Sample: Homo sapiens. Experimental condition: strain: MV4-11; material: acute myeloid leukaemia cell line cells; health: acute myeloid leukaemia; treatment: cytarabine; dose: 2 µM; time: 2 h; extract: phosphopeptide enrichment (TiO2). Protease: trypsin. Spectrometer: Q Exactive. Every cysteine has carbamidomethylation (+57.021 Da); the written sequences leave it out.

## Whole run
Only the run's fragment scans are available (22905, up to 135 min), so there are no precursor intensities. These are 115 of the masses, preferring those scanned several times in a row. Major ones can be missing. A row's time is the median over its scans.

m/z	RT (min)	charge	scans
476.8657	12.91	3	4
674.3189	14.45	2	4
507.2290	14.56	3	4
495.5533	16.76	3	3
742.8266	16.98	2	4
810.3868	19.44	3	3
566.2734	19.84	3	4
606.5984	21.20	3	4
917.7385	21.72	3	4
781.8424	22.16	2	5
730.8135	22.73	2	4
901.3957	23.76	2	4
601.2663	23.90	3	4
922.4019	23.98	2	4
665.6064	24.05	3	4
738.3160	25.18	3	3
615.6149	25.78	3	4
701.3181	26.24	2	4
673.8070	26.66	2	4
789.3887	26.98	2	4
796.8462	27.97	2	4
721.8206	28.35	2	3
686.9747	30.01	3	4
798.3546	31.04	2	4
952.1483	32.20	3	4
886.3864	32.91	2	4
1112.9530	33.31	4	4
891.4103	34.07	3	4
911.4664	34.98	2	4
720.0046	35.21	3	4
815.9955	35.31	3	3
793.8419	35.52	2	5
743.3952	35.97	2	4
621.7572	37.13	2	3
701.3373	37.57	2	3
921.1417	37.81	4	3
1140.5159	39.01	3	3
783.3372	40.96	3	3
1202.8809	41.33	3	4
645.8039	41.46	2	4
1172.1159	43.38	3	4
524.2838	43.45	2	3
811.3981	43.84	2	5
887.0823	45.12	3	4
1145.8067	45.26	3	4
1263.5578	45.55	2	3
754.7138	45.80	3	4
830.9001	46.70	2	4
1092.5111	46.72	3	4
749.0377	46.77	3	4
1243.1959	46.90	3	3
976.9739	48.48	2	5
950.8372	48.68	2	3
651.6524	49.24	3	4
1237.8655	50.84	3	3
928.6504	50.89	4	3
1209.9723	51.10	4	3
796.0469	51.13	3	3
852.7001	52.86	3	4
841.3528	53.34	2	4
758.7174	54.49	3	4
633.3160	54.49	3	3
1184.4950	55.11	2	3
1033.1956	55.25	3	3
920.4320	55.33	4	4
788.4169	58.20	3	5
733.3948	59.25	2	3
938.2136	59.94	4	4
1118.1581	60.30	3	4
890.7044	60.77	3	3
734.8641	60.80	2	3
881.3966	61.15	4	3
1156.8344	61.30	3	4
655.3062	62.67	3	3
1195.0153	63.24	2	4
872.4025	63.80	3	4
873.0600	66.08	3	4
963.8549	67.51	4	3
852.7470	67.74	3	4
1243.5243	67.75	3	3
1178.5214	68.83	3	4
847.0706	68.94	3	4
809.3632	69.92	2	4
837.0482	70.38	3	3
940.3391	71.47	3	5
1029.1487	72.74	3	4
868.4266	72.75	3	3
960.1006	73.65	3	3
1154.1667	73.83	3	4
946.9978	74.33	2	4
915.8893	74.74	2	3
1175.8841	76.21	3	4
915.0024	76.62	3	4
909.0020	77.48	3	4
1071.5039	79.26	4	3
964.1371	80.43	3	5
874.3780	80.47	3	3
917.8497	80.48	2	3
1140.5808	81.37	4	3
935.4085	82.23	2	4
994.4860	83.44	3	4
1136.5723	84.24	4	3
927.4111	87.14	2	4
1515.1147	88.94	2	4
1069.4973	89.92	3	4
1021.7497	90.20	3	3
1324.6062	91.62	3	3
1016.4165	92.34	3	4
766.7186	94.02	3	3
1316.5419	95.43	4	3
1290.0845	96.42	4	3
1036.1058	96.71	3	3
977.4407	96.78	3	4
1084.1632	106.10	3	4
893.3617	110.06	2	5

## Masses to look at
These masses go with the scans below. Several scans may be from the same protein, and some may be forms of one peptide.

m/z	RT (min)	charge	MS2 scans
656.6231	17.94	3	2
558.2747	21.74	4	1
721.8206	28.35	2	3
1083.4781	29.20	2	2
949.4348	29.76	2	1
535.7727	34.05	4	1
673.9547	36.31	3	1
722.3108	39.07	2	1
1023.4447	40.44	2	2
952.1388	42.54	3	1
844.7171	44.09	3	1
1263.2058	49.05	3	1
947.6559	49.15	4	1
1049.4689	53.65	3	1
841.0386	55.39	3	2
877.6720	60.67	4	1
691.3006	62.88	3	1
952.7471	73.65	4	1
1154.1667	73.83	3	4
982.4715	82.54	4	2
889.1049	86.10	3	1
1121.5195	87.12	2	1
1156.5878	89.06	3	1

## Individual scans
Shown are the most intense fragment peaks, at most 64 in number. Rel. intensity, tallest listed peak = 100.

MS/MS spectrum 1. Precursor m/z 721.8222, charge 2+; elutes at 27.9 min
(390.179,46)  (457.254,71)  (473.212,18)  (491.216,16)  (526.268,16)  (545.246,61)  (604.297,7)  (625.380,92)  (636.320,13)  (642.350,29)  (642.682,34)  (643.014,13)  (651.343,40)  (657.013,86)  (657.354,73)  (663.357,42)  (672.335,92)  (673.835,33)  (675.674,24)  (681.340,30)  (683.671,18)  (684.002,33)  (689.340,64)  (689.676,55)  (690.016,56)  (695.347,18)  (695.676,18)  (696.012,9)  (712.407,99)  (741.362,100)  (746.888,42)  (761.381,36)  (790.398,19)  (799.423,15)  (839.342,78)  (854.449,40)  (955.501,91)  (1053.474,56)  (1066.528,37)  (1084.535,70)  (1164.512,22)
Fragment ions: -
Suggested sequence: no peptide assigned

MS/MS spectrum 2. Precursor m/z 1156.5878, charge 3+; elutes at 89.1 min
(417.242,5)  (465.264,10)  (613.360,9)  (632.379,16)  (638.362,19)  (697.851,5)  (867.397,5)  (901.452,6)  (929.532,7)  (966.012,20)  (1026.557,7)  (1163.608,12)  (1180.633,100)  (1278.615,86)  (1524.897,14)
Fragment ions: 465.264 [b9²⁺], 613.360 [y5], 638.362 [b6], 867.397 [y7], 929.532 [b9], 1026.557 [b10], 1180.633 [y11-H3PO4], 1278.615 [y11]
Suggested sequence: ALRPEAPPPPPPAFSFQEFLPSLNSS[+79.9663]PLDIR
Est. probability: 45%
Competing matches: ALRPEAPPPPPPAFSFQEFLPSLNS[+79.9663]SPLDIR, 10%
The peaks do not settle the modification site.
From: GEM-interacting protein (GMIP, Q9P107), if the peptide is right

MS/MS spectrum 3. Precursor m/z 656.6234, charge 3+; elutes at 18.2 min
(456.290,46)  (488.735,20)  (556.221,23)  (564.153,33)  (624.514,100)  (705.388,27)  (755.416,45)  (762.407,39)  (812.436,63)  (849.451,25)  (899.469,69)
Fragment ions: 456.290 [y4], 755.416 [y8], 812.436 [y9], 899.469 [y10]
Suggested sequence: SHHAPMS[+79.9663]PGSSGGGGQPLAR
Est. probability: 35%
Competing matches: S[+79.9663]HHAPMSPGSSGGGGQPLAR, 15%
The peaks do not settle the modification site.
From: AT-rich interactive domain-containing protein 1A (ARID1A, O14497), if the peptide is right

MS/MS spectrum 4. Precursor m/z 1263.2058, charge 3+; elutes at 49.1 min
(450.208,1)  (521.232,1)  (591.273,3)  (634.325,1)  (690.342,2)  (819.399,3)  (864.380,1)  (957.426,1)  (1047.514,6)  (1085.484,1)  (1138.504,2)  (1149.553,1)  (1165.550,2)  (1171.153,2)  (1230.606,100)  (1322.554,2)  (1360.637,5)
Fragment ions: 450.208 [y4], 521.232 [y5], 634.325 [y6], 819.399 [b7], 864.380 [y15-H3PO4²⁺], 957.426 [y16-H3PO4²⁺], 1047.514 [b9], 1149.553 [y10], 1360.637 [b12]
Suggested sequence: REFITGDVEPTDAESEWHS[+79.9663]ENEEEEKLAGDMK
Est. probability: 80%
Competing matches: REFITGDVEPTDAES[+79.9663]EWHSENEEEEKLAGDMK, 10%
The peaks do not settle the modification site.
From: Nucleosome assembly protein 1-like 4 (NAP1L4, Q99733)

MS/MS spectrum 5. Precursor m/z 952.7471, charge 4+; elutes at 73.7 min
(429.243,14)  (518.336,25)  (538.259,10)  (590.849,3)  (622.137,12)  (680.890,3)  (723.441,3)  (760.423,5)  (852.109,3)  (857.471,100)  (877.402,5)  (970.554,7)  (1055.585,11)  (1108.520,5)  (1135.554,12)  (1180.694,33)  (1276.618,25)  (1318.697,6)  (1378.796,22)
Fragment ions: 970.554 [b8], 1180.694 [b10]
Suggested sequence: NFQIIQLIIPQERDCHDVY[+79.9663]IS[+79.9663]LIRLARPVK
Est. probability: 35%
Competing matches: AS[+79.9663]PATQPPPLLPPSATGPDATVGGPAPTPLLPPSATASVK at M+1, 20%; VETVDRFQILTLWLPDS[+79.9663]LTTWEIHGLSLSKTK at M+1, 10%
Another sequence also explains some of the peaks.
From: Phosphatidylinositol-3-phosphate phosphatase MTMR7 (MTMR7, Q9Y216), if the peptide is right

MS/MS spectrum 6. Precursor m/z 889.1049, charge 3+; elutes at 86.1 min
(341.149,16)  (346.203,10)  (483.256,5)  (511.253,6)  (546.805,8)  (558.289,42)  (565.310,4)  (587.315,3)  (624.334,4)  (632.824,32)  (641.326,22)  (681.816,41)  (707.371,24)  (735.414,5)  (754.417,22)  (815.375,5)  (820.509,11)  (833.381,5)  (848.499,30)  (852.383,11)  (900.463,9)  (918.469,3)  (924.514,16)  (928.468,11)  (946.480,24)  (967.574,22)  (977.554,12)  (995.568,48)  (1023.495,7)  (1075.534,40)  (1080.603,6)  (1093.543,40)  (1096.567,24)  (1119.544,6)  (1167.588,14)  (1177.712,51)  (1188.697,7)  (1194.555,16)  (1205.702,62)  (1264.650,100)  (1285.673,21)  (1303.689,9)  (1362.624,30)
Fragment ions: 346.203 [y3], 511.253 [int(PAGDGL)], 546.805 [b10-H3PO4²⁺], 558.289 [y5], 565.310 [b5-H3PO4], 632.824 [y13-H3PO4²⁺], 641.326 [y6-H3PO4], 681.816 [y13²⁺], 735.414 [b7-H3PO4], 754.417 [y7-H3PO4], 815.375 [b7-H2O], 833.381 [b7], 848.499 [b8-H3PO4], 852.383 [y7], 924.514 [y9-H3PO4], 928.468 [b8-H2O], 946.480 [b8], 995.568 [b9-H3PO4], 1075.534 [b9-H2O], 1093.543 [b9], 1096.567 [y11-H3PO4], 1167.588 [y12-H3PO4], 1194.555 [y11], 1205.702 [b11-H3PO4], 1264.650 [y13-H3PO4], 1285.673 [b11-H2O], 1303.689 [b11], 1362.624 [y13]
Suggested sequence: ERPIS[+79.9663]LGIFPLPAGDGLLT[+79.9663]PDAQK
Est. probability: 99%
From: C-Jun-amino-terminal kinase-interacting protein 4 (SPAG9, O60271)

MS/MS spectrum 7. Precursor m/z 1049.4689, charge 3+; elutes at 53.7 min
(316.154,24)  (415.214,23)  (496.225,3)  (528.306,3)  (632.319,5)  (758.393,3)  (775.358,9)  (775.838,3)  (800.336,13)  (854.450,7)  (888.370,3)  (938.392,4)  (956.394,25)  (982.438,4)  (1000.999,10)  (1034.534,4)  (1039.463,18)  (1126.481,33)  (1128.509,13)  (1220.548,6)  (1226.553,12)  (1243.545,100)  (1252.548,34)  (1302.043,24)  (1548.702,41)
Fragment ions: 316.154 [b3], 415.214 [b4], 496.225 [y4], 528.306 [b5], 982.438 [y9], 1039.463 [y10], 1126.481 [y11], 1548.702 [y15]
Suggested sequence: DSLVLPLTQSSSDSS[+79.9663]PPEVSGPSSSQMSMK at M+1
Est. probability: 40%
Competing matches: DSLVLPLTQS[+79.9663]SSDSSPPEVSGPSSSQMSMK at M+1, 10%; DSLVLPLTQSS[+79.9663]SDSSPPEVSGPSSSQMSMK at M+1, 10%; DSLVLPLTQSSS[+79.9663]DSSPPEVSGPSSSQMSMK at M+1, 10%
The peaks do not settle the modification site.
From: Zinc finger CCCH domain-containing protein 11C (ZC3H11C, P0DQW0), if the peptide is right

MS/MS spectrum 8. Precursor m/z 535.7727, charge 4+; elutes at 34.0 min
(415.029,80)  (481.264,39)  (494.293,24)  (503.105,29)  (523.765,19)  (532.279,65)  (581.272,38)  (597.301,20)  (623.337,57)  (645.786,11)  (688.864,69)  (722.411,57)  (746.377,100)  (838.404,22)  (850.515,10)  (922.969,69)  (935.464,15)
Fragment ions: 481.264 [y8-H2O²⁺], 494.293 [y4], 523.765 [b9²⁺], 532.279 [b10-H3PO4²⁺], 581.272 [b10²⁺], 623.337 [y5], 645.786 [b11²⁺], 722.411 [y6], 850.515 [y7]
Suggested sequence: KPSAS[+79.9663]ERLPDEKVELFSK
Est. probability: 45%
Competing matches: KPS[+79.9663]ASERLPDEKVELFSK, 45%
The peaks do not settle the modification site.
From: Pericentriolar material 1 protein (PCM1, Q15154)

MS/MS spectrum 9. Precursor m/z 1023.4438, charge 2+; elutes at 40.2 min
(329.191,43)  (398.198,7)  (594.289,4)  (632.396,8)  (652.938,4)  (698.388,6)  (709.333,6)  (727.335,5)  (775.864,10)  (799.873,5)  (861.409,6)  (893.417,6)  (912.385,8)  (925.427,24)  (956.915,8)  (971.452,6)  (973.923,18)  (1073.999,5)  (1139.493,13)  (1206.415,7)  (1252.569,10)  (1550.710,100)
Fragment ions: 329.191 [y3], 398.198 [b4-H3PO4], 727.335 [y13²⁺], 775.864 [y14²⁺], 861.409 [y8], 1139.493 [y10], 1252.569 [y11], 1550.710 [y14]
Suggested sequence: S[+79.9663]QSLPNSLDYTQTSDPGR
Est. probability: 70%
Competing matches: SQS[+79.9663]LPNSLDYTQTSDPGR, 20%
The peaks do not settle the modification site.
From: Regulator of microtubule dynamics protein 3 (RMDN3, Q96TC7)

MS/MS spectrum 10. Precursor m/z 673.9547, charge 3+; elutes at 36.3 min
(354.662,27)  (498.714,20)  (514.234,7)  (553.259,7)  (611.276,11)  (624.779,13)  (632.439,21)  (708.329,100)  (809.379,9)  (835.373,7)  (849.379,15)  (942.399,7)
Fragment ions: 354.662 [y7²⁺], 514.234 [y5], 553.259 [int(PPSAEA)], 611.276 [y6], 708.329 [y7], 809.379 [y8]
Suggested sequence: FHDTSS[+79.9663]PLM[+15.9949]VTPPSAEAH
Est. probability: 45%
Competing matches: FHDTS[+79.9663]SPLM[+15.9949]VTPPSAEAH, 10%
The peaks do not settle the modification site.
From: Epidermal growth factor receptor substrate 15-like 1 (EPS15L1, Q9UBC2), if the peptide is right

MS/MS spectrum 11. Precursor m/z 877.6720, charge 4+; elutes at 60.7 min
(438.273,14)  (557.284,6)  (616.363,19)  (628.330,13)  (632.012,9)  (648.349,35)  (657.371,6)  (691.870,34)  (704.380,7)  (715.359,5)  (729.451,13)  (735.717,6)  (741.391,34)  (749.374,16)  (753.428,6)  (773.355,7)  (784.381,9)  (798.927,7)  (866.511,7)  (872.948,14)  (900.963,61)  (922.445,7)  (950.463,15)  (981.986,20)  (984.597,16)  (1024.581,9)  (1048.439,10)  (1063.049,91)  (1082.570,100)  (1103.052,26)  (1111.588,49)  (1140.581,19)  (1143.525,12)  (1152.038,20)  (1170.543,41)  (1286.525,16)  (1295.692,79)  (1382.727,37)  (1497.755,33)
Fragment ions: 557.284 [b5], 616.363 [y6], 628.330 [b6], 648.349 [y13²⁺], 691.870 [y14²⁺], 715.359 [b7], 729.451 [y7], 741.391 [y22³⁺], 749.374 [y15²⁺], 784.381 [b8-H3PO4], 798.927 [y16²⁺], 866.511 [y8], 900.963 [y18²⁺], 1024.581 [y10], 1048.439 [b10-H2O], 1063.049 [y21²⁺], 1103.052 [y22-NH3²⁺], 1111.588 [y22²⁺], 1286.525 [b12], 1295.692 [y13], 1382.727 [y14], 1497.755 [y15]
Suggested sequence: KEELGASS[+79.9663]PSYGPPNLGFVDSPSSGTHLGGLELK
Est. probability: 70%
Competing matches: KEELGASSPS[+79.9663]YGPPNLGFVDSPSSGTHLGGLELK, 5%; KEELGASSPSY[+79.9663]GPPNLGFVDSPSSGTHLGGLELK, 5%
The peaks do not settle the modification site.
From: Histone-lysine N-methyltransferase 2D (KMT2D, O14686)

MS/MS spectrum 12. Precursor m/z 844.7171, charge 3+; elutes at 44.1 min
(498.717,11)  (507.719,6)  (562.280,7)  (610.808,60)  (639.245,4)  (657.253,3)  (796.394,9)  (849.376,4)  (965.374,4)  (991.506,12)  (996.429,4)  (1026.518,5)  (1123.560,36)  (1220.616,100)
Fragment ions: 507.719 [b9-H3PO4²⁺], 562.280 [y10²⁺], 610.808 [y11²⁺], 657.253 [b6-H3PO4], 965.374 [b8], 1026.518 [y9], 1123.560 [y10], 1220.616 [y11]
Suggested sequence: FHDTSS[+79.9663]PLM[+15.9949]VTPPSAEAHWAVR
Est. probability: 55%
Competing matches: FHDTS[+79.9663]SPLM[+15.9949]VTPPSAEAHWAVR, 15%; FHDT[+79.9663]SSPLM[+15.9949]VTPPSAEAHWAVR, 10%; FHDTSSPLM[+15.9949]VT[+79.9663]PPSAEAHWAVR, 5%
The peaks do not settle the modification site.
From: Epidermal growth factor receptor substrate 15-like 1 (EPS15L1, Q9UBC2)

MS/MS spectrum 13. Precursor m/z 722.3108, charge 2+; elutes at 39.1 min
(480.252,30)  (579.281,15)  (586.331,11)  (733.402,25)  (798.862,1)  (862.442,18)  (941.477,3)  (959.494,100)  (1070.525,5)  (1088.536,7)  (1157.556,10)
Fragment ions: 480.252 [y8²⁺], 579.281 [y10-H3PO4²⁺], 586.331 [y5], 733.402 [y6], 862.442 [y7], 941.477 [y8-H2O], 959.494 [y8], 1070.525 [y9-H2O], 1088.536 [y9], 1157.556 [y10-H3PO4]
Suggested sequence: TSS[+79.9663]EPEFNSLPR
Est. probability: 85%
Competing matches: T[+79.9663]SSEPEFNSLPR, 5%; TS[+79.9663]SEPEFNSLPR, 5%
The peaks do not settle the modification site.
From: PML-RARA-regulated adapter molecule 1 (PRAM1, Q96QH2)

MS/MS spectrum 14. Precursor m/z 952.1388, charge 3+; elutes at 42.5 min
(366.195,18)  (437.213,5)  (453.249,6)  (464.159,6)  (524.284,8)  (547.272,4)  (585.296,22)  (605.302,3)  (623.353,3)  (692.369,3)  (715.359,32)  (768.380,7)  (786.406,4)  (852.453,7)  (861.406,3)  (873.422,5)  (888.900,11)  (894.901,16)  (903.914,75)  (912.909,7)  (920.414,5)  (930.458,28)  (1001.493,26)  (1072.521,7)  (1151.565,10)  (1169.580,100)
Fragment ions: 437.213 [y9²⁺], 453.249 [int(PAGGAV)], 547.272 [y5], 585.296 [y13²⁺], 715.359 [y7], 768.380 [y8-H2O], 786.406 [y8], 873.422 [y9], 930.458 [y10], 1001.493 [y11], 1072.521 [y12], 1151.565 [y13-H2O], 1169.580 [y13]
Suggested sequence: LASVPAGGAVAVSAAPGS[+79.9663]AAPAAGSAPAAAEEK
Est. probability: 60%
Competing matches: LASVPAGGAVAVS[+79.9663]AAPGSAAPAAGSAPAAAEEK, 15%; LAS[+79.9663]VPAGGAVAVSAAPGSAAPAAGSAPAAAEEK, 15%
The peaks do not settle the modification site.
From: Large ribosomal subunit protein P2 (RPLP2, P05387)

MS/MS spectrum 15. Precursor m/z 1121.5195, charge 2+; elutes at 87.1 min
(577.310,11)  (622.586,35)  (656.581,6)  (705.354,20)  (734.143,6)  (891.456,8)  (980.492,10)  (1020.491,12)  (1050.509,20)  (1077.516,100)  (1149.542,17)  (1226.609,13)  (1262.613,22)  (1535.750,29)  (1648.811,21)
Fragment ions: 705.354 [y7], 891.456 [y9], 980.492 [y18²⁺], 1020.491 [y10], 1149.542 [y11], 1262.613 [y12], 1535.750 [y14], 1648.811 [y15]
Suggested sequence: TT[+79.9663]PVDLCLLEESVGSLEGSR
Est. probability: 70%
Competing matches: T[+79.9663]TPVDLCLLEESVGSLEGSR, 20%
The peaks do not settle the modification site.
From: Protein mono-ADP-ribosyltransferase PARP4 (PARP4, Q9UKK3)

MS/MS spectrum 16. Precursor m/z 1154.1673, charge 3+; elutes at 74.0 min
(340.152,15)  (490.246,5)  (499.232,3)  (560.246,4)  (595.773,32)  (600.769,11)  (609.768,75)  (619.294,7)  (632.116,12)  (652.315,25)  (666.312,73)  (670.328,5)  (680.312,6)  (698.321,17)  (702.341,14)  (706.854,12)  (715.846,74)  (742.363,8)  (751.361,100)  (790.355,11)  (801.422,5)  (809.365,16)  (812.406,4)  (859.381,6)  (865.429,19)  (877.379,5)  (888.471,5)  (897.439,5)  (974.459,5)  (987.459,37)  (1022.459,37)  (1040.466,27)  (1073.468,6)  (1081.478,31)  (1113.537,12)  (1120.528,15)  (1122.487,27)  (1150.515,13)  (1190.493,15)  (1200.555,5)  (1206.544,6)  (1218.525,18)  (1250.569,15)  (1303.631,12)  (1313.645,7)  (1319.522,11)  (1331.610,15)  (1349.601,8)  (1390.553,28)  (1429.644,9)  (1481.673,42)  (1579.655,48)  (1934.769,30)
Fragment ions: 600.769 [y9-H2O²⁺], 609.768 [y9²⁺], 666.312 [y10²⁺], 715.846 [y11²⁺], 1218.525 [y9], 1331.610 [y10]
Suggested sequence: CPVFAFQSSDTESDELSEVLQDS[+79.9663]CFLQIK at M+1
Est. probability: 45%
Competing matches: FASGNTVADGYSSSDSFTSDPEQIGS[+79.9663]NVTRQR, 15%; CPVFAFQ[+0.9840]SSDTESDELSEVLQDS[+79.9663]CFLQIK, 10%
From: Protein mono-ADP-ribosyltransferase PARP4 (PARP4, Q9UKK3), if the peptide is right

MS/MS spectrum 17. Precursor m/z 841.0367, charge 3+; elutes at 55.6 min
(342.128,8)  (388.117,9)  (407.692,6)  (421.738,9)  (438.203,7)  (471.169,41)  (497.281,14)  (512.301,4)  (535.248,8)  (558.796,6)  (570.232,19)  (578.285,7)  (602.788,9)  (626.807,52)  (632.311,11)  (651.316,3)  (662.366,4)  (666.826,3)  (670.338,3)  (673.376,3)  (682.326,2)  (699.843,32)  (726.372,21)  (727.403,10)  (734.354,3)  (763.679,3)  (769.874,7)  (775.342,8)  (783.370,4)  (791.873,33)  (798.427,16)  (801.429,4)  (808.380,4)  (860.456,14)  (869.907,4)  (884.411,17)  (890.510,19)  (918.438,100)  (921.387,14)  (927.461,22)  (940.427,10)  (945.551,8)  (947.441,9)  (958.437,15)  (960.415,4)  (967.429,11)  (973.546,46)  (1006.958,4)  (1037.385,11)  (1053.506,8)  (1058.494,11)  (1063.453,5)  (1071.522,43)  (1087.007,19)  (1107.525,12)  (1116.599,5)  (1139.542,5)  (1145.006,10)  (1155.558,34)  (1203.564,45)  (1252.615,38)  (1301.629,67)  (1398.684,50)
Fragment ions: 471.169 [b4-H2O], 602.788 [y10²⁺], 651.316 [y11²⁺], 699.843 [y12²⁺], 734.354 [y13-H3PO4²⁺], 769.874 [y14-H3PO4²⁺], 808.380 [parent-H3PO4³⁺], 869.907 [y16-H3PO4²⁺], 918.438 [y17-H3PO4²⁺], 967.429 [y17²⁺], 1107.525 [y9], 1301.629 [y11], 1398.684 [y12]
Suggested sequence: [+42.0106]-SEETVPEAAS[+79.9663]PPPPQGQPYFDR
Est. probability: 90%
From: Beta-adducin (ADD2, P35612)

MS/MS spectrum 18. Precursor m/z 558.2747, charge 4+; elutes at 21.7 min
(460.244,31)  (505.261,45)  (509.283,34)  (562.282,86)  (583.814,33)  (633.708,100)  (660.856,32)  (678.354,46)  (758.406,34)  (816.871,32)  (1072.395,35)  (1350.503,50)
Fragment ions: 505.261 [y5], 562.282 [y6], 758.406 [y8], 816.871 [y16²⁺]
Suggested sequence: ALPTSKPEGSLHSS[+79.9663]PVGPSSSK
Est. probability: 35%
Competing matches: ALPTSKPEGSLHS[+79.9663]SPVGPSSSK, 10%; ALPTSKPEGS[+79.9663]LHSSPVGPSSSK, 10%
The peaks do not settle the modification site.
From: Zinc finger CCCH domain-containing protein 4 (ZC3H4, Q9UPT8), if the peptide is right

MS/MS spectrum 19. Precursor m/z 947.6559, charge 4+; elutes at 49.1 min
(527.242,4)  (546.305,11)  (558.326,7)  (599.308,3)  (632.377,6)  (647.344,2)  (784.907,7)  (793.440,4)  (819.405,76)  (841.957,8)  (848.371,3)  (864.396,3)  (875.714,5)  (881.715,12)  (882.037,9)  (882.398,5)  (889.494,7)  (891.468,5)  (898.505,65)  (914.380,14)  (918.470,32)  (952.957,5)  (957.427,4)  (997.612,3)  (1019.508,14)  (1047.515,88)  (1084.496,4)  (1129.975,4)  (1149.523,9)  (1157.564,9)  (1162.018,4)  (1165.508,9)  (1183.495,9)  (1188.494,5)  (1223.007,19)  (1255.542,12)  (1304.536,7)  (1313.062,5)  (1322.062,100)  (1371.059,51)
Fragment ions: 546.305 [b4], 647.344 [b5], 819.405 [b7], 864.396 [y15-H3PO4²⁺], 891.468 [y8], 914.380 [y23³⁺], 918.470 [b8], 957.427 [y16-H3PO4²⁺], 1047.515 [b9], 1129.975 [y19-H3PO4²⁺], 1165.508 [y20-H3PO4²⁺], 1223.007 [y21-H3PO4²⁺], 1322.062 [y23-H3PO4²⁺], 1371.059 [y23²⁺]
Suggested sequence: REFITGDVEPTDAESEWHS[+79.9663]ENEEEEKLAGDMK
Est. probability: 75%
Competing matches: REFITGDVEPTDAES[+79.9663]EWHSENEEEEKLAGDMK, 15%
The peaks do not settle the modification site.
From: Nucleosome assembly protein 1-like 4 (NAP1L4, Q99733)

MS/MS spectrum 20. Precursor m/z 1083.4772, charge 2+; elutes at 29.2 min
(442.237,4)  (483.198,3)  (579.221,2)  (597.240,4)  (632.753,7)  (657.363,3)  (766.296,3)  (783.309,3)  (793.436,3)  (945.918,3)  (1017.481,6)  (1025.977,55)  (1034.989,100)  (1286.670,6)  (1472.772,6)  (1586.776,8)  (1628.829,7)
Fragment ions: 442.237 [y4-H3PO4], 483.198 [b6], 579.221 [b7-H2O], 597.240 [b7], 766.296 [b8-NH3], 783.309 [b8], 945.918 [y16-NH3²⁺]
Suggested sequence: GGSGSHNWGTVKDELTES[+79.9663]PK
Est. probability: 45%
Competing matches: GGSGSHNWGT[+79.9663]VKDELTESPK, 5%; GGSGSHNWGTVKDELT[+79.9663]ESPK, 5%
The peaks do not settle the modification site.
From: SERPINE1 mRNA-binding protein 1 (SERBP1, Q8NC51), if the peptide is right

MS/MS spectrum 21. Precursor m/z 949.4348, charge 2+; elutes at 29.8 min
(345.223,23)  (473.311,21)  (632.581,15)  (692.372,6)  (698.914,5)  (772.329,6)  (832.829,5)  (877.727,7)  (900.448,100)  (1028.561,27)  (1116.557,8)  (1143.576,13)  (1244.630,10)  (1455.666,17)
Fragment ions: 473.311 [y4], 772.329 [b7-H3PO4], 900.448 [parent-H3PO4²⁺], 1028.561 [y9], 1143.576 [y10], 1244.630 [y11]
Suggested sequence: CVS[+79.9663]VQTDPTDEIPTKK
Est. probability: 80%
Competing matches: CVSVQT[+79.9663]DPTDEIPTKK, 10%
The peaks do not settle the modification site.
From: Protein SON (SON, P18583)

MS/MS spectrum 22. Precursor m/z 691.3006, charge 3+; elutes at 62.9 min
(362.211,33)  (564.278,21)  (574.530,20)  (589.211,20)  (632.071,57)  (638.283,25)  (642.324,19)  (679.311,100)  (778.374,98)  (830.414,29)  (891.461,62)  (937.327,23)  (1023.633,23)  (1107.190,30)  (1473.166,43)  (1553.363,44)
Fragment ions: 362.211 [y3], 564.278 [y5], 589.211 [b5], 679.311 [y6], 778.374 [y7], 891.461 [y8]
Suggested sequence: EANNCSS[+79.9663]PAGILVDAMSQK
Est. probability: 75%
Competing matches: EANNCS[+79.9663]SPAGILVDAMSQK, 15%
The peaks do not settle the modification site.
From: Signal transducer and activator of transcription 5A (STAT5A, P42229)

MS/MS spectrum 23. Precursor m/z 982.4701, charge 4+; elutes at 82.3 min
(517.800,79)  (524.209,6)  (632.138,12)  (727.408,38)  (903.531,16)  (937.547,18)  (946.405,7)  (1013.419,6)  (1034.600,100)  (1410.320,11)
Fragment ions: -
Suggested sequence: not identified

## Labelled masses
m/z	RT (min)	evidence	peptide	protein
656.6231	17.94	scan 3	SHHAPMS[+79.9663]PGSSGGGGQPLAR (only a guess)	ARID1A, if the peptide is right
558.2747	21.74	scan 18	ALPTSKPEGSLHSS[+79.9663]PVGPSSSK (only a guess)	ZC3H4, if the peptide is right
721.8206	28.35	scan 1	unassigned	-
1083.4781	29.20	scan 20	GGSGSHNWGTVKDELTES[+79.9663]PK (only a guess)	SERBP1, if the peptide is right
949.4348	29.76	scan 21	CVS[+79.9663]VQTDPTDEIPTKK (site uncertain)	SON
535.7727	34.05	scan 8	KPSAS[+79.9663]ERLPDEKVELFSK (site uncertain)	PCM1
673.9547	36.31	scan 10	FHDTSS[+79.9663]PLM[+15.9949]VTPPSAEAH (only a guess)	EPS15L1, if the peptide is right
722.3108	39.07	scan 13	TSS[+79.9663]EPEFNSLPR (site uncertain)	PRAM1
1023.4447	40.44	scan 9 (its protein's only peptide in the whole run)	S[+79.9663]QSLPNSLDYTQTSDPGR (site uncertain)	RMDN3 (rests on one peptide)
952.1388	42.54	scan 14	LASVPAGGAVAVSAAPGS[+79.9663]AAPAAGSAPAAAEEK (site uncertain)	RPLP2
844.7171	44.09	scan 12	FHDTSS[+79.9663]PLM[+15.9949]VTPPSAEAHWAVR (site uncertain)	EPS15L1
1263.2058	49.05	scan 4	REFITGDVEPTDAESEWHS[+79.9663]ENEEEEKLAGDMK (site uncertain)	NAP1L4
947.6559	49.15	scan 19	REFITGDVEPTDAESEWHS[+79.9663]ENEEEEKLAGDMK (site uncertain)	NAP1L4
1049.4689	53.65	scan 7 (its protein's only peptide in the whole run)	DSLVLPLTQSSSDSS[+79.9663]PPEVSGPSSSQMSMK at M+1 (only a guess)	ZC3H11C, if the peptide is right (rests on one peptide)
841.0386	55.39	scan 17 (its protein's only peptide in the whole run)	[+42.0106]-SEETVPEAAS[+79.9663]PPPPQGQPYFDR	ADD2 (rests on one peptide)
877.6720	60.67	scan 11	KEELGASS[+79.9663]PSYGPPNLGFVDSPSSGTHLGGLELK (site uncertain)	KMT2D
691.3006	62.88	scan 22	EANNCSS[+79.9663]PAGILVDAMSQK (site uncertain)	STAT5A
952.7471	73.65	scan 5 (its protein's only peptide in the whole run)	NFQIIQLIIPQERDCHDVY[+79.9663]IS[+79.9663]LIRLARPVK (only a guess)	MTMR7, if the peptide is right (rests on one peptide)
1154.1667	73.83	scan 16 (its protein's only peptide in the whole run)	CPVFAFQSSDTESDELSEVLQDS[+79.9663]CFLQIK at M+1 (only a guess)	PARP4, if the peptide is right (rests on one peptide)
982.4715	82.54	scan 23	unassigned	-
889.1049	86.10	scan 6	ERPIS[+79.9663]LGIFPLPAGDGLLT[+79.9663]PDAQK	SPAG9
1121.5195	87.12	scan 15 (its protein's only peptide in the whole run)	TT[+79.9663]PVDLCLLEESVGSLEGSR (site uncertain)	PARP4 (rests on one peptide)
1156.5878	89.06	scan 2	ALRPEAPPPPPPAFSFQEFLPSLNSS[+79.9663]PLDIR (only a guess)	GMIP, if the peptide is right